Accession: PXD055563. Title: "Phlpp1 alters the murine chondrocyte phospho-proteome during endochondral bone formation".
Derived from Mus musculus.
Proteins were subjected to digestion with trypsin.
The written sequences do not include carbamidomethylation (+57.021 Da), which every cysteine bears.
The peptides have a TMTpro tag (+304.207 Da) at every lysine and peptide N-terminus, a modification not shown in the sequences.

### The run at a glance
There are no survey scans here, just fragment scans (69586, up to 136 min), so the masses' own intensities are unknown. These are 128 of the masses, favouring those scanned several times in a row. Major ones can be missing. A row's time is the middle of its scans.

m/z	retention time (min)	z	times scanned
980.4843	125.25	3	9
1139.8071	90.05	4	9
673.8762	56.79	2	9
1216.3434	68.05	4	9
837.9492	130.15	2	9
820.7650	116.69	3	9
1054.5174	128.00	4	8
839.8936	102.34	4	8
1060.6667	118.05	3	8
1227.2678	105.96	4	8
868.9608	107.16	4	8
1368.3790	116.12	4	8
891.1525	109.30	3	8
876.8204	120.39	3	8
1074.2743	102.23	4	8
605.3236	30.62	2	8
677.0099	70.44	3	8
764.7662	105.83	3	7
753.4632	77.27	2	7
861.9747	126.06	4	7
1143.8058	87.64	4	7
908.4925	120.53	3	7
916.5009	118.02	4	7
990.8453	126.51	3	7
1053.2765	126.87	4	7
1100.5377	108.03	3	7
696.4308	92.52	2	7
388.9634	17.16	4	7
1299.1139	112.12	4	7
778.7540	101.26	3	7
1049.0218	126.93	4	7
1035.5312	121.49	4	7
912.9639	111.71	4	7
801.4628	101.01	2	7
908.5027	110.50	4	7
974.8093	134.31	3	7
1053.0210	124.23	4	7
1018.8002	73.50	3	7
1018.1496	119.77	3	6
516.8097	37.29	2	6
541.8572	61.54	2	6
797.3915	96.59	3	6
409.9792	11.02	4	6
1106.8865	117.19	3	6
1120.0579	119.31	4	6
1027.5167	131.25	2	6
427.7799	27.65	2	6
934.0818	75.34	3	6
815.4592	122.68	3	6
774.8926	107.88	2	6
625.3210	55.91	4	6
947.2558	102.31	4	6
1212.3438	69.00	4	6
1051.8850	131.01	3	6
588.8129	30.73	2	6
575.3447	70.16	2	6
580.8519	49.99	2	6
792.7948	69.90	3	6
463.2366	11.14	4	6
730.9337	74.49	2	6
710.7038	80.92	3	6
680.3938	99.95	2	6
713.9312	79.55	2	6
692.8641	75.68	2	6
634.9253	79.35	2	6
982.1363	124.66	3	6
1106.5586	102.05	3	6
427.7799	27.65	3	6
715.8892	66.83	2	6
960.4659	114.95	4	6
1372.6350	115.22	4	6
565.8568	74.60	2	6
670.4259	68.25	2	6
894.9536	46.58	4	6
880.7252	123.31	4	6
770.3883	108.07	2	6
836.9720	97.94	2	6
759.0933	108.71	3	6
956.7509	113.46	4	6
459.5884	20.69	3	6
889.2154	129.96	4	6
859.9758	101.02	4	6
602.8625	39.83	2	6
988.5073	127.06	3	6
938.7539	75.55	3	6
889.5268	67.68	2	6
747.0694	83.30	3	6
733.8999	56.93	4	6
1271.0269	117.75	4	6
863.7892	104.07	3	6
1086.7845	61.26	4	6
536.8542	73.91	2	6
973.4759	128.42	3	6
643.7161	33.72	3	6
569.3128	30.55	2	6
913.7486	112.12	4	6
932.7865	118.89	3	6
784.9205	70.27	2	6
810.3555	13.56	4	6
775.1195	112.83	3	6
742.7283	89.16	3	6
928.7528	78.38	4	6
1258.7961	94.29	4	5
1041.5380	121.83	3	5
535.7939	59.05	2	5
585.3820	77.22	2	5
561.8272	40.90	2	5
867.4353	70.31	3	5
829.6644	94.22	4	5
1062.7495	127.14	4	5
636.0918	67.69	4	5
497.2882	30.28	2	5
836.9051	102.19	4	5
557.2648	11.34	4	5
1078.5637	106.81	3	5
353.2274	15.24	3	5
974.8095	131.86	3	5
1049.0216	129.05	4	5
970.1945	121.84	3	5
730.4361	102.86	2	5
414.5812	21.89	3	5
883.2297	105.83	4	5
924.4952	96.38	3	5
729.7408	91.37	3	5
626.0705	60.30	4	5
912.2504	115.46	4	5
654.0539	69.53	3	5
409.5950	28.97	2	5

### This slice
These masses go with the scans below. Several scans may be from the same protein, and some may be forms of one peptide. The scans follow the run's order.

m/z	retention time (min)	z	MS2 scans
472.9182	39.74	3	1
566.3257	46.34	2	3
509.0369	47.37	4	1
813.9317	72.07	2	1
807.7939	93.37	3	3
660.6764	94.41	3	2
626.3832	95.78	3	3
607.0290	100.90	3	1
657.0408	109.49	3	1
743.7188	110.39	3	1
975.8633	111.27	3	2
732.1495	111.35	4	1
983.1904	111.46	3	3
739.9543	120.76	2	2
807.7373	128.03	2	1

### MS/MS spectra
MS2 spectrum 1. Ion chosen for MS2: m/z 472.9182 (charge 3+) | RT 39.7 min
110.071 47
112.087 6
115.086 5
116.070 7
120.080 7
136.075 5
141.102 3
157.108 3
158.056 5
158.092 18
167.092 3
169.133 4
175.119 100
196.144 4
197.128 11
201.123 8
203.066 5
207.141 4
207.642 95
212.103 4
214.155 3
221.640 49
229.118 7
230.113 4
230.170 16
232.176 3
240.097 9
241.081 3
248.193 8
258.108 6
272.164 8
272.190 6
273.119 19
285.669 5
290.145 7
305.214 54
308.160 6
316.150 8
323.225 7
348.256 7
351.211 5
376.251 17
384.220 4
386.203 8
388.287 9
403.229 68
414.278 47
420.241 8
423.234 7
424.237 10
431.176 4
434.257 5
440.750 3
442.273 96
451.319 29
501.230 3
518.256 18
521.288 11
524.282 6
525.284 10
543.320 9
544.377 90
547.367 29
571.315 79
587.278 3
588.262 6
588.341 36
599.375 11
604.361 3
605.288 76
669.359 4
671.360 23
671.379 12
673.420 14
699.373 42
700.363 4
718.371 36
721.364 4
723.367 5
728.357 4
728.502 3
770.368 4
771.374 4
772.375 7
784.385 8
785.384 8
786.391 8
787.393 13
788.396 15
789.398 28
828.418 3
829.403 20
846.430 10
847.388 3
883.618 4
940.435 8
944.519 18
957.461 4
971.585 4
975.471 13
Call: HEQISDLDR
Confidence: 99%
Protein: Tripeptidyl-peptidase 2 (Tpp2, Q64514)
Identified fragments: 175.119 is y1 +R | 290.145 is y2 +D | 403.229 is y3 +L | 518.256 is y4 +D | 605.288 is y5 +S | 718.371 is y6 +I | 846.430 is y7 +Q | 975.471 is y8 +E | 442.273 is b1 +H | 221.640 is b1^2 | 571.315 is b2 +E | 699.373 is b3 +Q | 157.108 is y1-H2O | 158.092 is y1-NH3 | 273.119 is y2-NH3 | 386.203 is y3-NH3 | 501.230 is y4-NH3 | 587.278 is y5-H2O | 588.262 is y5-NH3 | 700.363 is y6-H2O | 828.418 is y7-H2O | 829.403 is y7-NH3 | 957.461 is y8-H2O | 414.278 is a1 | 543.320 is a2 | 671.379 is a3 | 201.123 is int. IS | 203.066 is int. SD | 229.118 is int. DL | 230.113 is int. EQ-CO | 240.097 is int. EQ-H2O | 258.108 is int. EQ | 316.150 is int. ISD | 431.176 is int. SDLD | 110.071 is H immonium | 112.087 is R-NH3 immonium | 305.214 is whole tag

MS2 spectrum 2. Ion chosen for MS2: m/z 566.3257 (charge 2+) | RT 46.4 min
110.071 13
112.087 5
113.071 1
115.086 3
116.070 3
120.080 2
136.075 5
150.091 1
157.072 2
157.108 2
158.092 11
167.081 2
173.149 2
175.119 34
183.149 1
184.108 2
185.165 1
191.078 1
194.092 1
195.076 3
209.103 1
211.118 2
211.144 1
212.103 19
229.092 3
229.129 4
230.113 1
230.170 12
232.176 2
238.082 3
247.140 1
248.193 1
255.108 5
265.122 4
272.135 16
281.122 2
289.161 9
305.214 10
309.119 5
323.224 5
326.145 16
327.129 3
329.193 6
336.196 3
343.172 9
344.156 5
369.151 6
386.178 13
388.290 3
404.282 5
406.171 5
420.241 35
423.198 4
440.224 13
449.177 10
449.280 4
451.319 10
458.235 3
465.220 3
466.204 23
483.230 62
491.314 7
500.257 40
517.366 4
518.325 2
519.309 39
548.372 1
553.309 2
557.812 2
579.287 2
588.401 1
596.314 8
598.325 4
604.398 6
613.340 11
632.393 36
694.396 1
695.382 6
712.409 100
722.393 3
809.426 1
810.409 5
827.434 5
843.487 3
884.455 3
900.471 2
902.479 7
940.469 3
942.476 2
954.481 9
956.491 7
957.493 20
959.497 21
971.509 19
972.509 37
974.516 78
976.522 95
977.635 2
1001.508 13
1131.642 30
Call: DVLPNNR
Confidence: 99%
Protein: Tripeptidyl-peptidase 2 (Tpp2, Q64514)
Identified fragments: 175.119 is y1 +R | 289.161 is y2 +N | 500.257 is y4 +PN | 613.340 is y5 +L | 712.409 is y6 +V | 420.241 is b1 +D | 519.309 is b2 +V | 632.393 is b3 +L | 843.487 is b5 +PN | 157.108 is y1-H2O | 158.092 is y1-NH3 | 272.135 is y2-NH3 | 386.178 is y3-NH3 | 483.230 is y4-NH3 | 596.314 is y5-NH3 | 695.382 is y6-NH3 | 491.314 is a2 | 604.398 is a3 | 557.812 is prec-NH3^2 | 1131.642 is prec | 183.149 is int. LP-CO | 184.108 is int. PN-CO | 211.144 is int. LP | 212.103 is int. PN | 229.092 is int. NN | 326.145 is int. PNN | 112.087 is R-NH3 immonium | 305.214 is whole tag

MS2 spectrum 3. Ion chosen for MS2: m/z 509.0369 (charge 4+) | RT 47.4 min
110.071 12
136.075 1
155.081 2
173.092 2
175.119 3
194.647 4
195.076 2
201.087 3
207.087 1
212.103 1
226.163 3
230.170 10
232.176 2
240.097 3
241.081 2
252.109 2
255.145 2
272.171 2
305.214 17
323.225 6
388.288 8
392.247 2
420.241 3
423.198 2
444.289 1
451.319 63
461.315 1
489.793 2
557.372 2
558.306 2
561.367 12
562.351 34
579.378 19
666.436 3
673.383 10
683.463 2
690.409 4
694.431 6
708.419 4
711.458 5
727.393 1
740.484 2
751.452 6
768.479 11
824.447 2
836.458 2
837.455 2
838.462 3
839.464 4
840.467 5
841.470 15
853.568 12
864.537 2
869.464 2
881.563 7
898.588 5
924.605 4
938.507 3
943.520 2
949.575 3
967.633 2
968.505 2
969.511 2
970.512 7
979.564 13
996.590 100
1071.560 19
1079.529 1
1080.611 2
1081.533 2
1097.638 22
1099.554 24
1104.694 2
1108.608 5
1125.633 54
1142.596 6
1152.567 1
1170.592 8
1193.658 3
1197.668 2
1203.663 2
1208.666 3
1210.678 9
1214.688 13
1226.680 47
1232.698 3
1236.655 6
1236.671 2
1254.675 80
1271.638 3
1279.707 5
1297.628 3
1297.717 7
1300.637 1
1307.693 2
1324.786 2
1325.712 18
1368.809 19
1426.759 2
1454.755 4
Call: RLHGLDEEAEQK
Confidence: 99%
Protein: DNA replication licensing factor MCM4 (Mcm4, P49717)
Identified fragments: 451.319 is y1 +K | 226.163 is y1^2 | 579.378 is y2 +Q | 708.419 is y3 +E | 1152.567 is y7 | 461.315 is b1 +R | 711.458 is b3 +LH | 768.479 is b4 +G | 881.563 is b5 +L | 996.590 is b6 +D | 1125.633 is b7 +E | 1254.675 is b8 +E | 1325.712 is b9 +A | 1454.755 is b10 +E | 561.367 is y2-H2O | 562.351 is y2-NH3 | 690.409 is y3-H2O | 557.372 is b2-NH3 | 694.431 is b3-NH3 | 751.452 is b4-NH3 | 864.537 is b5-NH3 | 979.564 is b6-NH3 | 489.793 is b6-H2O^2 | 1108.608 is b7-NH3 | 1236.671 is b8-H2O | 1307.693 is b9-H2O | 683.463 is a3 | 740.484 is a4 | 853.568 is a5 | 1097.638 is a7 | 1226.680 is a8 | 1297.717 is a9 | 1426.759 is a10 | 173.092 is int. EA-CO | 201.087 is int. EA | 423.198 is int. HGLD | 110.071 is H immonium | 305.214 is whole tag

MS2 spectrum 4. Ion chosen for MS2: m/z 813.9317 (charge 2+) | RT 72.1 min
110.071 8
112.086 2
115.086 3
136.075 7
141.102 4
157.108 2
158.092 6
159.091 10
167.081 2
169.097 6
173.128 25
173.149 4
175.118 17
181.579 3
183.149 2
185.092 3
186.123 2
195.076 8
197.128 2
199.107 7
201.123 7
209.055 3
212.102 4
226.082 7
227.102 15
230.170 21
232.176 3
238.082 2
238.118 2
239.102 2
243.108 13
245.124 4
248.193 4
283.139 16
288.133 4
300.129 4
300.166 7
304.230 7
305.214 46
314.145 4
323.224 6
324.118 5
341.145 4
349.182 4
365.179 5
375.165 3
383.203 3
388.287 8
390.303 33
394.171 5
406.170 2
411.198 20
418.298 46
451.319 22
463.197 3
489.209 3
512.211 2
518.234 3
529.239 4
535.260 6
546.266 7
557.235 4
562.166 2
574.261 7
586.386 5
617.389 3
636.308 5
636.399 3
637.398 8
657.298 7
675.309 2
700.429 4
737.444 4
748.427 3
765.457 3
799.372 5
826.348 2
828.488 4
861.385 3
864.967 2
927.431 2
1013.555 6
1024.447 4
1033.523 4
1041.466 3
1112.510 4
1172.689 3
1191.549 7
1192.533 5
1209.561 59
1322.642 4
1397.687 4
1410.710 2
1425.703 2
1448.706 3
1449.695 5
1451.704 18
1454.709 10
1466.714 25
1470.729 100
Call: LPANQYTWSSR
Confidence: 99%
Protein: Tripeptidyl-peptidase 2 (Tpp2, Q64514)
Identified fragments: 175.118 is y1 +R | 349.182 is y3 +SS | 535.260 is y4 +W | 636.308 is y5 +T | 799.372 is y6 +Y | 927.431 is y7 +Q | 1041.466 is y8 +N | 1112.510 is y9 +A | 1209.561 is y10 +P | 418.298 is b1 +L | 586.386 is b3 +PA | 700.429 is b4 +N | 828.488 is b5 +Q | 157.108 is y1-H2O | 158.092 is y1-NH3 | 245.124 is y2-NH3 | 518.234 is y4-NH3 | 1024.447 is y8-NH3 | 1191.549 is y10-H2O | 1192.533 is y10-NH3 | 390.303 is a1 | 283.139 is int. PAN | 314.145 is int. ANQ | 375.165 is int. TWS | 406.170 is int. NQY | 411.198 is int. PANQ | 574.261 is int. PANQY | 675.309 is int. PANQYT | 112.086 is R-NH3 immonium | 136.075 is Y immonium | 159.091 is W immonium | 305.214 is whole tag

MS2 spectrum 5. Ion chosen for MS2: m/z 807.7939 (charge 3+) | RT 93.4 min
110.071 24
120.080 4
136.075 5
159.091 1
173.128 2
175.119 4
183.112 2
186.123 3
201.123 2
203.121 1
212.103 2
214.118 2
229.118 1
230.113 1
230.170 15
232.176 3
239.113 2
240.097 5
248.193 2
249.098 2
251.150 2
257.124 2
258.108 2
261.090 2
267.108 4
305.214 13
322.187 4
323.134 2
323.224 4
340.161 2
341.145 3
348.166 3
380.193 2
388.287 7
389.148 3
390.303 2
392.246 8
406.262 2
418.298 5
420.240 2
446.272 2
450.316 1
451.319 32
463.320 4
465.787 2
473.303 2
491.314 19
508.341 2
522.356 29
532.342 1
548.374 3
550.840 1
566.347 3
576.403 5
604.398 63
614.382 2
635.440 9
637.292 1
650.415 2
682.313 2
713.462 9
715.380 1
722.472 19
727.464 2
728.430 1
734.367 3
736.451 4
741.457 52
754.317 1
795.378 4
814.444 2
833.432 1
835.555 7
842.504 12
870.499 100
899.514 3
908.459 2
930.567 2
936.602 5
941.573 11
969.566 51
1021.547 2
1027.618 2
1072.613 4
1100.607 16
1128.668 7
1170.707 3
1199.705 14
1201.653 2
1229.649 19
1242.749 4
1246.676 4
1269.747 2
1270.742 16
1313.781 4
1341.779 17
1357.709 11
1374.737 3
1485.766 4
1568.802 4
Call: SVLHEVMEQQTLSIAK
Confidence: 99%
Protein: DNA replication licensing factor MCM4 (Mcm4, P49717)
Identified fragments: 451.319 is y1 +K | 522.356 is y2 +A | 635.440 is y3 +I | 722.472 is y4 +S | 835.555 is y5 +L | 936.602 is y6 +T | 392.246 is b1 +S | 491.314 is b2 +V | 604.398 is b3 +L | 741.457 is b4 +H | 870.499 is b5 +E | 969.566 is b6 +V | 1100.607 is b7 +M | 1229.649 is b8 +E | 1357.709 is b9 +Q | 1485.766 is b10 +Q | 473.303 is b2-H2O | 1568.802 is b11-H2O | 463.320 is a2 | 576.403 is a3 | 713.462 is a4 | 842.504 is a5 | 941.573 is a6 | 1072.613 is a7 | 1201.653 is a8 | 173.128 is int. LS-CO | 183.112 is int. LS-H2O | 201.123 is int. LS | 212.103 is int. QT-H2O | 229.118 is int. EV | 230.113 is int. QT | 239.113 is int. HE-CO | 240.097 is int. EQ-H2O | 249.098 is int. HE-H2O | 251.150 is int. LH | 257.124 is int. QQ | 258.108 is int. EQ | 261.090 is int. ME | 267.108 is int. HE | 380.193 is int. LHE | 389.148 is int. MEQ | 110.071 is H immonium | 305.214 is whole tag

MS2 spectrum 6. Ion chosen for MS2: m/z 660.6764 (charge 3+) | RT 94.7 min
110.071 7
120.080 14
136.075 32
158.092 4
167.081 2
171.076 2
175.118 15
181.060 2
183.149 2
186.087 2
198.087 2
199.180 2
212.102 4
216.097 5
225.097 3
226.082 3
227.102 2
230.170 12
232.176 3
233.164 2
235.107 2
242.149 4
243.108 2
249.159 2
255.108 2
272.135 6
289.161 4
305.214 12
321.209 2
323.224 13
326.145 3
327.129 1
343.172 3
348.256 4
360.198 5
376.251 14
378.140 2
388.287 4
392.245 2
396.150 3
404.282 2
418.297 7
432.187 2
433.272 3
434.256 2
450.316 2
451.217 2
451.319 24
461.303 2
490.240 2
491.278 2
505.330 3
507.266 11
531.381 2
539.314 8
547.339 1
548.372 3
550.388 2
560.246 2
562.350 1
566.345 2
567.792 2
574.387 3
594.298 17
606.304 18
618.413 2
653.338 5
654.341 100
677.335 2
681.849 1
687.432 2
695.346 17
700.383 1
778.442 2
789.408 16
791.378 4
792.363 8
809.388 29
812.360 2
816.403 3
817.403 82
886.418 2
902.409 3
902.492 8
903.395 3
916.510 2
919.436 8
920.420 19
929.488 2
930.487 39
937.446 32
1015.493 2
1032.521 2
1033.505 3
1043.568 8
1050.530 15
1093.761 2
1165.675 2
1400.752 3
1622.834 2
Call: AYDYLIQNTSFANR
Confidence: 99%
Protein: Tripeptidyl-peptidase 2 (Tpp2, Q64514)
Identified fragments: 175.118 is y1 +R | 289.161 is y2 +N | 360.198 is y3 +A | 507.266 is y4 +F | 594.298 is y5 +S | 695.346 is y6 +T | 809.388 is y7 +N | 937.446 is y8 +Q | 1050.530 is y9 +I | 376.251 is b1 +A | 539.314 is b2 +Y | 654.341 is b3 +D | 817.403 is b4 +Y | 930.487 is b5 +L | 1043.568 is b6 +I | 158.092 is y1-NH3 | 272.135 is y2-NH3 | 343.172 is y3-NH3 | 490.240 is y4-NH3 | 677.335 is y6-H2O | 791.378 is y7-H2O | 792.363 is y7-NH3 | 919.436 is y8-H2O | 920.420 is y8-NH3 | 1032.521 is y9-H2O | 1033.505 is y9-NH3 | 348.256 is a1 | 789.408 is a4 | 902.492 is a5 | 186.087 is int. AN | 198.087 is int. NT-H2O | 216.097 is int. NT | 235.107 is int. SF | 242.149 is int. IQ | 243.108 is int. QN | 120.080 is F immonium | 136.075 is Y immonium | 305.214 is whole tag

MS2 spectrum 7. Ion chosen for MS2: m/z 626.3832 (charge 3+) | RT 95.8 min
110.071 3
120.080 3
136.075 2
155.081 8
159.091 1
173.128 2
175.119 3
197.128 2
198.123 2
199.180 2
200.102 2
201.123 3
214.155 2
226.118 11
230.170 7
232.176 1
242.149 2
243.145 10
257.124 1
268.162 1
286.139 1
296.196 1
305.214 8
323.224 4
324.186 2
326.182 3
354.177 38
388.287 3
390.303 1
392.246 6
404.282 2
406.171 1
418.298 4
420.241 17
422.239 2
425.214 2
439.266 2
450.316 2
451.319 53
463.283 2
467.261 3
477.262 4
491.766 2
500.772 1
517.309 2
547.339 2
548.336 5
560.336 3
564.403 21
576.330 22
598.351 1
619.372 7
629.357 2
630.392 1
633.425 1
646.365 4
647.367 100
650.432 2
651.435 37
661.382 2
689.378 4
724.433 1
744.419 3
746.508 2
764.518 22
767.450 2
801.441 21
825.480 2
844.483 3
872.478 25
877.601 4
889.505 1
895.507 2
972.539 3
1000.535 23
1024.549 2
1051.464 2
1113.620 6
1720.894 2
Call: N[Deamidated]GVAPGAQILSIK
Confidence: 99%
Protein: Tripeptidyl-peptidase 2 (Tpp2, Q64514)
Identified fragments: 451.319 is y1 +K | 564.403 is y2 +I | 651.435 is y3 +S | 764.518 is y4 +L | 877.601 is y5 +I | 420.241 is b1 +N[Deamidated] | 477.262 is b2 +G | 576.330 is b3 +V | 647.367 is b4 +A | 744.419 is b5 +P | 801.441 is b6 +G | 872.478 is b7 +A | 1000.535 is b8 +Q | 1113.620 is b9 +I | 633.425 is y3-H2O | 746.508 is y4-H2O | 629.357 is b4-H2O | 392.246 is a1 | 548.336 is a3 | 619.372 is a4 | 844.483 is a7 | 972.539 is a8 | 155.081 is int. PG | 173.128 is int. LS-CO | 200.102 is int. AQ | 201.123 is int. LS | 214.155 is int. QI-CO | 226.118 is int. APG | 242.149 is int. QI | 257.124 is int. GAQ | 354.177 is int. PGAQ | 467.261 is int. PGAQI | 305.214 is whole tag

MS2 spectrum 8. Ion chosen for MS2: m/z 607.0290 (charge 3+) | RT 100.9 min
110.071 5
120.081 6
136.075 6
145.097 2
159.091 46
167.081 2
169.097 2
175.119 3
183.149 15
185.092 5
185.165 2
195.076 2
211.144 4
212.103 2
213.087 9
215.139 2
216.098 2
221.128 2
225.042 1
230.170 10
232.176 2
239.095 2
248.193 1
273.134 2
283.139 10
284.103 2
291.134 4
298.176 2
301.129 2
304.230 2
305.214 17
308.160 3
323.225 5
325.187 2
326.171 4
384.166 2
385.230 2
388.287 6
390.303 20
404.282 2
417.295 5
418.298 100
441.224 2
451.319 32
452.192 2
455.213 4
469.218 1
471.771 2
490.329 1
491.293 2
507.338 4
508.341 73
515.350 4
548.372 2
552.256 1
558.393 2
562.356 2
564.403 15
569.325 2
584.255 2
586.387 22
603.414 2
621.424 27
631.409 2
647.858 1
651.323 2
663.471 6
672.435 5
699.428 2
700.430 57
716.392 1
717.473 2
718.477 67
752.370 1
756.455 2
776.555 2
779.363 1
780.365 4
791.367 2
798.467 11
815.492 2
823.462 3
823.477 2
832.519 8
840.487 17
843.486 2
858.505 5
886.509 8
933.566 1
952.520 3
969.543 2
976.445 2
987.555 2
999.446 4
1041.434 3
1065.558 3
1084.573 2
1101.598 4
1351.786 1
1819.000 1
Call: IPANWTNPLGK
Confidence: 99%
Protein: Tripeptidyl-peptidase 2 (Tpp2, Q64514)
Identified fragments: 451.319 is y1 +K | 508.341 is y2 +G | 621.424 is y3 +L | 718.477 is y4 +P | 832.519 is y5 +N | 933.566 is y6 +T | 418.298 is b1 +I | 515.350 is b2 +P | 586.387 is b3 +A | 700.430 is b4 +N | 886.509 is b5 +W | 987.555 is b6 +T | 1101.598 is b7 +N | 490.329 is y2-H2O | 603.414 is y3-H2O | 815.492 is y5-NH3 | 969.543 is b6-H2O | 1084.573 is b7-NH3 | 390.303 is a1 | 558.393 is a3 | 672.435 is a4 | 169.097 is int. PA | 183.149 is int. PL-CO | 211.144 is int. PL | 212.103 is int. NP | 216.098 is int. TN | 273.134 is int. NW-CO | 283.139 is int. PAN | 301.129 is int. NW | 325.187 is int. NPL | 469.218 is int. PANW | 159.091 is W immonium | 305.214 is whole tag

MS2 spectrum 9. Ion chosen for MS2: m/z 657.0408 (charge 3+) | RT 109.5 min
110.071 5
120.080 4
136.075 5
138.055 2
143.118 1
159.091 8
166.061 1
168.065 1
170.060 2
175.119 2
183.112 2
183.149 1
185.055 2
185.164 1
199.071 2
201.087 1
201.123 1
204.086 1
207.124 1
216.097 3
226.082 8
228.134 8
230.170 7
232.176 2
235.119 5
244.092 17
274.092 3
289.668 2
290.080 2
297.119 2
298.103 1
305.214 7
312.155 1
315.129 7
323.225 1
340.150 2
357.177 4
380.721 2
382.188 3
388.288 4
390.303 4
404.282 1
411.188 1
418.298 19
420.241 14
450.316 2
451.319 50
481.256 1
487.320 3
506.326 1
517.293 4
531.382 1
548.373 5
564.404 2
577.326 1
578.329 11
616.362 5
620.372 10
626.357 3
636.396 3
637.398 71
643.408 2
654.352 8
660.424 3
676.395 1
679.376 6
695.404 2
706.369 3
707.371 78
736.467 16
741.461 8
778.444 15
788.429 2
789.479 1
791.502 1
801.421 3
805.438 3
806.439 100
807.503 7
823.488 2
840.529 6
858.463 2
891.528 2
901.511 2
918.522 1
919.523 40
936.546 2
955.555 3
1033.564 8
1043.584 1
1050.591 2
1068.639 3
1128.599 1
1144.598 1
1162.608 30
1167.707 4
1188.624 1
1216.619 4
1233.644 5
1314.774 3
Call: ICEVINEAVWK
Confidence: 99%
Protein: Tripeptidyl-peptidase 2 (Tpp2, Q64514)
Identified fragments: 451.319 is y1 +K | 637.398 is y2 +W | 736.467 is y3 +V | 807.503 is y4 +A | 936.546 is y5 +E | 1050.591 is y6 +N | 418.298 is b1 +I | 578.329 is b2 +C | 707.371 is b3 +E | 806.439 is b4 +V | 919.523 is b5 +I | 1033.564 is b6 +N | 1162.608 is b7 +E | 1233.644 is b8 +A | 620.372 is y2-NH3 | 788.429 is b4-H2O | 901.511 is b5-H2O | 1144.598 is b7-H2O | 1216.619 is b8-NH3 | 390.303 is a1 | 679.376 is a3 | 778.444 is a4 | 891.528 is a5 | 201.087 is int. EA | 216.097 is int. NE-CO | 226.082 is int. NE-H2O | 228.134 is int. IN | 244.092 is int. NE | 290.080 is int. CE | 297.119 is int. NEA-H2O | 315.129 is int. NEA | 357.177 is int. INE | 159.091 is W immonium | 305.214 is whole tag

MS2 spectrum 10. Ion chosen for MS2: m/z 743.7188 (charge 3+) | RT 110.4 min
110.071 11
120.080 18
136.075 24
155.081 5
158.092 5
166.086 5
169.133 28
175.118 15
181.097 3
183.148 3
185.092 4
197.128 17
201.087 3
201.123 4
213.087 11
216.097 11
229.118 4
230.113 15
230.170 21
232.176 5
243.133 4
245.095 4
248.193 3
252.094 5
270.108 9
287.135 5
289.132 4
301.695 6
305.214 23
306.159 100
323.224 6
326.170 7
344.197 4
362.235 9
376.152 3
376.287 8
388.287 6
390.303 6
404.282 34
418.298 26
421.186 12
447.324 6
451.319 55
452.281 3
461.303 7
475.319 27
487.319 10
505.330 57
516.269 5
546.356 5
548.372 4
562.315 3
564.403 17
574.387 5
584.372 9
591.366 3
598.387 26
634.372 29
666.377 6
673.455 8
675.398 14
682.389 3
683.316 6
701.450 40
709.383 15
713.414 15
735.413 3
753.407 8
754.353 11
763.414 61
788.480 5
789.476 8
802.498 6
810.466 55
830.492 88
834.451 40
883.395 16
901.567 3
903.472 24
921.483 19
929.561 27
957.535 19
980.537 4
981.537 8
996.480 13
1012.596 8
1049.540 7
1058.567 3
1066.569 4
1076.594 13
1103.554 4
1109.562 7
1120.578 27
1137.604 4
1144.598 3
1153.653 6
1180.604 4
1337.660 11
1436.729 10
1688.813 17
Call: LSEEASQALIEAYVN[Deamidated]MR
Confidence: 99%
Protein: DNA replication licensing factor MCM4 (Mcm4, P49717)
Identified fragments: 175.118 is y1 +R | 306.159 is y2 +M | 421.186 is y3 +N[Deamidated] | 683.316 is y5 +YV | 754.353 is y6 +A | 883.395 is y7 +E | 996.480 is y8 +I | 1109.562 is y9 +L | 1180.604 is y10 +A | 418.298 is b1 +L | 505.330 is b2 +S | 634.372 is b3 +E | 763.414 is b4 +E | 834.451 is b5 +A | 921.483 is b6 +S | 1049.540 is b7 +Q | 1120.578 is b8 +A | 158.092 is y1-NH3 | 289.132 is y2-NH3 | 487.319 is b2-H2O | 903.472 is b6-H2O | 1103.554 is b8-NH3 | 390.303 is a1 | 287.135 is int. ASQ | 136.075 is Y immonium | 305.214 is whole tag

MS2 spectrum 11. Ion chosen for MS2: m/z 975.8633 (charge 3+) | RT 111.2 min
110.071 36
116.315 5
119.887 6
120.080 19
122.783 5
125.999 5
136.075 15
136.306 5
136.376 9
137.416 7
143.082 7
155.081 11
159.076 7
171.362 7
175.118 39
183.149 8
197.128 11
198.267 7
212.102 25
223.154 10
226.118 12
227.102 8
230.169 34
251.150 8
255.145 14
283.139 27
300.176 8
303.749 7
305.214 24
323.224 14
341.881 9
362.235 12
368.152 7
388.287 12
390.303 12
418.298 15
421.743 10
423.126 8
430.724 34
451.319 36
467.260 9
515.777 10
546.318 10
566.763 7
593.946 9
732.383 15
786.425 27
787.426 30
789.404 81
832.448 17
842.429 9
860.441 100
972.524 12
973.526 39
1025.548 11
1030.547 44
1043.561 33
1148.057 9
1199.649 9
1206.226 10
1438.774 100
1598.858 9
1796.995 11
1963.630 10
Call: GPSADGALGVSISAPGGAIASVPNWTLR
Confidence: 90%
Protein: Tripeptidyl-peptidase 2 (Tpp2, Q64514)
Identified fragments: 175.118 is y1 +R | 786.425 is y6 | 972.524 is y8 +SV | 1043.561 is y9 +A | 1438.774 is y14 | 362.235 is b1 +G | 546.318 is b3 +PS | 732.383 is b5 +AD | 789.404 is b6 +G | 860.441 is b7 +A | 973.526 is b8 +L | 1030.547 is b9 +G | 1025.548 is y9-H2O | 842.429 is b7-H2O | 832.448 is a7 | 155.081 is int. PG | 159.076 is int. SA | 197.128 is int. VP | 212.102 is int. PN | 226.118 is int. APG | 283.139 is int. APGG | 467.260 is int. PGGAIA | 305.214 is whole tag

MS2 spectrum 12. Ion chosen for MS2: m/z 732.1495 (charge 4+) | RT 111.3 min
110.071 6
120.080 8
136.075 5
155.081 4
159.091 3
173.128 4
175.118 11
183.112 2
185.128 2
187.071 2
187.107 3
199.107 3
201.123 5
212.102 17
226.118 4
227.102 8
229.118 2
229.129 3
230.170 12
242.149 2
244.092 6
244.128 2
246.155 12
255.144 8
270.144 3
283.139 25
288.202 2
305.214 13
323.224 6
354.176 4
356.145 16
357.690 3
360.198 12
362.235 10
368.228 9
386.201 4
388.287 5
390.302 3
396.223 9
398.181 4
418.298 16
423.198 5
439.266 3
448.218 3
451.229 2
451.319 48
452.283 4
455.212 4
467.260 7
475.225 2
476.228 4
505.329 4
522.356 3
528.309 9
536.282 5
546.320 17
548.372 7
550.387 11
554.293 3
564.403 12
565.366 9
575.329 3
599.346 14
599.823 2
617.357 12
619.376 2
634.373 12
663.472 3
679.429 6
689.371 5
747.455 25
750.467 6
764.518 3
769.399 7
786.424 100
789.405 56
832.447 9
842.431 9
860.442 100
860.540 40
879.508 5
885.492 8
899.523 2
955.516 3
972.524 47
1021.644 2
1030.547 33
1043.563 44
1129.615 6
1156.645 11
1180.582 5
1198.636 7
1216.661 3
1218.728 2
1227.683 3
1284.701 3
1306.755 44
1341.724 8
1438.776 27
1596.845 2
The same neutral mass as scan 11, at another charge and at about the same time. Shared peaks include scan 11's b6, b7, b9, y1, y6, y8, y9 and y14.
Call: GPSADGALGVSISAPGGAIASVPNWTLR
Confidence: 99%
Protein: Tripeptidyl-peptidase 2 (Tpp2, Q64514)
Identified fragments: 175.118 is y1 +R | 288.202 is y2 +L | 575.329 is y4 +WT | 689.371 is y5 +N | 786.424 is y6 +P | 885.492 is y7 +V | 972.524 is y8 +S | 1043.563 is y9 +A | 1156.645 is y10 +I | 1227.683 is y11 +A | 1284.701 is y12 +G | 1341.724 is y13 +G | 1438.776 is y14 +P | 1596.845 is y16 +SA | 362.235 is b1 +G | 546.320 is b3 +PS | 617.357 is b4 +A | 789.405 is b6 +DG | 860.442 is b7 +A | 1030.547 is b9 +LG | 1129.615 is b10 +V | 769.399 is y6-NH3 | 528.309 is b3-H2O | 599.346 is b4-H2O | 842.431 is b7-H2O | 955.516 is b8-H2O | 1198.636 is b11-H2O | 832.447 is a7 | 155.081 is int. PG | 173.128 is int. SI-CO | 183.112 is int. SI-H2O | 185.128 is int. AL | 187.071 is int. AD | 187.107 is int. VS | 201.123 is int. SI | 212.102 is int. PN | 226.118 is int. APG | 242.149 is int. GAL | 244.092 is int. ADG | 244.128 is int. GVS | 283.139 is int. APGG | 396.223 is int. PGGAI | 398.181 is int. PNW | 467.260 is int. PGGAIA | 159.091 is W immonium | 305.214 is whole tag
Another precursor seems to contribute: NLSTVMDDIHTVLK [z=3] - 451.319 is y1 | 564.403 is y2 | 619.376 is b3 | 663.472 is y3 | 764.518 is y4 | 1180.582 is b8

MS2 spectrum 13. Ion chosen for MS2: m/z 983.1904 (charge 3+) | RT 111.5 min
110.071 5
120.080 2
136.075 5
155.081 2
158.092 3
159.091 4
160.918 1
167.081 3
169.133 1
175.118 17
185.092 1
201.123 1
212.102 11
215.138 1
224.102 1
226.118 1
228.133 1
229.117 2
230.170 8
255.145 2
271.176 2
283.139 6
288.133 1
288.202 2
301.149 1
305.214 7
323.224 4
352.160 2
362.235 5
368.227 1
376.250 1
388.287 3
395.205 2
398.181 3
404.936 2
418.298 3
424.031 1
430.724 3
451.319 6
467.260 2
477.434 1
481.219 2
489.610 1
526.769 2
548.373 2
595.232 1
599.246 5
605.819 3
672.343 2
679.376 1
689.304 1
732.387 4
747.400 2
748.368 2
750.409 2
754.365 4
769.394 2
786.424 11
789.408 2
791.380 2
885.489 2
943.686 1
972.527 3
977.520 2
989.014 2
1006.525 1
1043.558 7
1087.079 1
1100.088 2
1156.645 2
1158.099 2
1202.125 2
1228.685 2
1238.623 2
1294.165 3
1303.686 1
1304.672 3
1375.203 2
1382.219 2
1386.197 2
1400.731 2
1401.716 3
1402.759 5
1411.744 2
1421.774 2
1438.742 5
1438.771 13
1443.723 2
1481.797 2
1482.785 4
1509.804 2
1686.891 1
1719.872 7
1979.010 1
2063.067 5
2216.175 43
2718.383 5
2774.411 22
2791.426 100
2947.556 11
Call: no peptide assigned

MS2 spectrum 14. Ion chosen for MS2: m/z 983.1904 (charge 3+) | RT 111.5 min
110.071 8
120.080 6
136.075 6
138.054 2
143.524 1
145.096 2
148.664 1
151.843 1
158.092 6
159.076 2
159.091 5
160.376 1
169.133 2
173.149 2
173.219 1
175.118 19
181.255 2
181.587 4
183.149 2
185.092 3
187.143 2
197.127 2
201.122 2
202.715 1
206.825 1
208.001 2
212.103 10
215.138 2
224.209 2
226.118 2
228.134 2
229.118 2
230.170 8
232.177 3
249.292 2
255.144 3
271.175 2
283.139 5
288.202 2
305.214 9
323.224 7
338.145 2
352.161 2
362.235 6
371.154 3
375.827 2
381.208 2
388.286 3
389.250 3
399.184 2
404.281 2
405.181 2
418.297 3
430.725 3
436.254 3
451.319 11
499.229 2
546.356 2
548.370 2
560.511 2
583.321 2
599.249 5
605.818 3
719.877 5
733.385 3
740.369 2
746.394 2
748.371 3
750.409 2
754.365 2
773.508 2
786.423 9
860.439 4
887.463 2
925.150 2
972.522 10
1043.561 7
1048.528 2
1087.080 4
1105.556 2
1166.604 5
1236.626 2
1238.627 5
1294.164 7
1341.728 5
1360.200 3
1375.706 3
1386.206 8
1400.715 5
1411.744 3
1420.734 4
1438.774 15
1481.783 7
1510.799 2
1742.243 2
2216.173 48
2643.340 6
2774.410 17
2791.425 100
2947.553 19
Call: GPSADGALGVSISAPGGAIASVPNWTLR with a sodium ion in place of a proton (+21.982 Da) (unlocalised)
Confidence: 40%
Protein: Tripeptidyl-peptidase 2 (Tpp2, Q64514), if the peptide is right
Identified fragments: 175.118 is y1 +R | 288.202 is y2 +L | 389.250 is y3 +T | 786.423 is y6 +PNW | 972.522 is y8 +SV | 1043.561 is y9 +A | 1341.728 is y13 | 362.235 is b1 +G | 754.365 is b5 | 1238.627 is b11 | 158.092 is y1-NH3 | 271.175 is y2-NH3 | 1236.626 is y26-NH3^2 | 1420.734 is b13-H2O | 2643.340 is b26-NH3 | 2947.553 is prec | 212.103 is int. PGG | 226.118 is int. APG | 283.139 is int. APGG | 499.229 is int. PNWT | 159.091 is W immonium | 305.214 is whole tag

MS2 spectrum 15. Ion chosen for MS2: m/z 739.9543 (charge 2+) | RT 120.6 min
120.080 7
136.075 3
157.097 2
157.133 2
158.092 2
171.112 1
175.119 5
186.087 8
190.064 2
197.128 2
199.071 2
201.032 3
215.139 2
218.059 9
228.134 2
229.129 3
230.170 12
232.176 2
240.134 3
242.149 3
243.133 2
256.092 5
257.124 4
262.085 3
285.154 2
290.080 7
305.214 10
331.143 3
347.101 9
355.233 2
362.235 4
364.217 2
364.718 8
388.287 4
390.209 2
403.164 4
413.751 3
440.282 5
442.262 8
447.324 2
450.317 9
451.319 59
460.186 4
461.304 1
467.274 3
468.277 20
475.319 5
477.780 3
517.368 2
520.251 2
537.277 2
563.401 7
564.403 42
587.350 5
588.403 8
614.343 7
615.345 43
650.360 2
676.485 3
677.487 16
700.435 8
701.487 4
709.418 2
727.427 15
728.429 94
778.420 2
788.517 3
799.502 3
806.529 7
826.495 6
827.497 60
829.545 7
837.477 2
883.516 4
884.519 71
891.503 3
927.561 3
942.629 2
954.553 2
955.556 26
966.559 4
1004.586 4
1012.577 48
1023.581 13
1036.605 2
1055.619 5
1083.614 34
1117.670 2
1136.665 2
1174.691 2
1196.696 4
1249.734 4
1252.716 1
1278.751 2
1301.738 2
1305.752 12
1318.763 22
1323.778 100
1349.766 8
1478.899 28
Call: GILLQLFGGTR
Confidence: 90%
Protein: DNA replication licensing factor MCM4 (Mcm4, P49717)
Identified fragments: 175.119 is y1 +R | 390.209 is y4 +GGT | 537.277 is y5 +F | 650.360 is y6 +L | 778.420 is y7 +Q | 891.503 is y8 +L | 1004.586 is y9 +L | 1117.670 is y10 +I | 362.235 is b1 +G | 475.319 is b2 +I | 588.403 is b3 +L | 701.487 is b4 +L | 829.545 is b5 +Q | 942.629 is b6 +L | 158.092 is y1-NH3 | 520.251 is y5-NH3 | 447.324 is a2 | 1478.899 is prec | 120.080 is F immonium | 305.214 is whole tag
Another precursor seems to contribute: YFLVGAGAIGCELLK [z=3] - 451.319 is y1 | 564.403 is y2 | 615.345 is b2 | 677.487 is y3 | 728.429 is b3 | 806.529 is y4 | 827.497 is b4 | 884.519 is b5 | 955.556 is b6 | 966.559 is y5 | 1012.577 is b7 | 1023.581 is y6 | 1083.614 is b8 | 1136.665 is y7 | 1196.696 is b9

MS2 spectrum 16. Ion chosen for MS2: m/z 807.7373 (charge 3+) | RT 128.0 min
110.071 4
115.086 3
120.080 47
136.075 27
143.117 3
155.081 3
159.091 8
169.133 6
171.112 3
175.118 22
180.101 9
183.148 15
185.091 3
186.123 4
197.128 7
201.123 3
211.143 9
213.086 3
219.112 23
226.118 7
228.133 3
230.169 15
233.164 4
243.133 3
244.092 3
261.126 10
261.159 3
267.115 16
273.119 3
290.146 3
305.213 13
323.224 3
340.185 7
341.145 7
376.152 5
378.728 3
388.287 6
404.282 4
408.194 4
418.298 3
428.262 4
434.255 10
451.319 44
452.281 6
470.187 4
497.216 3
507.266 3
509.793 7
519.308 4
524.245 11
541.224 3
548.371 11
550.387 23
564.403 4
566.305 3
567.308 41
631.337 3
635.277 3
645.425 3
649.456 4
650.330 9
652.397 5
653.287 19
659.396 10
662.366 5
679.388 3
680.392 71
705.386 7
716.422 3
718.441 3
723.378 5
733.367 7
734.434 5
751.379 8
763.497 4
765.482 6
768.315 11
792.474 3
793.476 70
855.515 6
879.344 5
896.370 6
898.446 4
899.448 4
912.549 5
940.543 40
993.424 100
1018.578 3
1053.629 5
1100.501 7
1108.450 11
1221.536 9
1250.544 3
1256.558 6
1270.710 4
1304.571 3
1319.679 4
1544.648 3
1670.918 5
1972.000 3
Call: FDLIFLM[Oxidation]LDPQDEAYDR
Confidence: 99%
Protein: DNA replication licensing factor MCM4 (Mcm4, P49717)
Identified fragments: 175.118 is y1 +R | 290.146 is y2 +D | 524.245 is y4 +AY | 653.287 is y5 +E | 768.315 is y6 +D | 896.370 is y7 +Q | 993.424 is y8 +P | 497.216 is y8^2 | 1108.450 is y9 +D | 1221.536 is y10 +L | 452.281 is b1 +F | 567.308 is b2 +D | 680.392 is b3 +L | 793.476 is b4 +I | 940.543 is b5 +F | 1053.629 is b6 +L | 273.119 is y2-NH3 | 635.277 is y5-H2O | 879.344 is y7-NH3 | 1304.571 is y11-CH4SO | 652.397 is a3 | 765.482 is a4 | 912.549 is a5 | 185.091 is int. DP-CO | 213.086 is int. DP | 226.118 is int. PQ | 233.164 is int. IF-CO | 244.092 is int. QD | 261.126 is int. LM[Oxidation] | 261.159 is int. IF | 341.145 is int. DPQ | 376.152 is int. M[Oxidation]LD | 408.194 is int. FLM[Oxidation] | 470.187 is int. PQDE | 541.224 is int. PQDEA | 120.080 is F immonium | 136.075 is Y immonium | 305.213 is whole tag

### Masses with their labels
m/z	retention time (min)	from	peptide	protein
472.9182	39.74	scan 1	HEQISDLDR	Tpp2
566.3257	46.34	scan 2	DVLPNNR	Tpp2
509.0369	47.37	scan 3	RLHGLDEEAEQK	Mcm4
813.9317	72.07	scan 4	LPANQYTWSSR	Tpp2
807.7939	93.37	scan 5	SVLHEVMEQQTLSIAK	Mcm4
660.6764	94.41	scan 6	AYDYLIQNTSFANR	Tpp2
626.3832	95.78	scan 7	N[Deamidated]GVAPGAQILSIK	Tpp2
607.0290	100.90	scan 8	IPANWTNPLGK	Tpp2
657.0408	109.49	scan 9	ICEVINEAVWK	Tpp2
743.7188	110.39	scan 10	LSEEASQALIEAYVN[Deamidated]MR	Mcm4
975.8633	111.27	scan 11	GPSADGALGVSISAPGGAIASVPNWTLR	Tpp2
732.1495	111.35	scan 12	GPSADGALGVSISAPGGAIASVPNWTLR	Tpp2
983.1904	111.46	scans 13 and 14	GPSADGALGVSISAPGGAIASVPNWTLR plus a sodium ion in place of a proton (+21.982 Da), site not determined (only a guess)	Tpp2, if the peptide is right
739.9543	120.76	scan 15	GILLQLFGGTR	Mcm4
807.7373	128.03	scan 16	FDLIFLM[Oxidation]LDPQDEAYDR	Mcm4

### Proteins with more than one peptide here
- Scans 1, 2, 4, 6, 7, 8, 9, 11 and 12: 8 peptides of Tripeptidyl-peptidase 2 (Tpp2, Q64514). These scans cover residues 99-109, 283-295, 341-351, 402-440, 507-520, 811-817 and 894-902 of its 1262 residues. Scan 14 may belong here too.
- Scans 3, 5, 10, 15 and 16: 5 peptides of DNA replication licensing factor MCM4 (Mcm4, P49717). These scans cover residues 427-438, 478-488, 584-599, 643-659 and 701-717 of its 862 residues.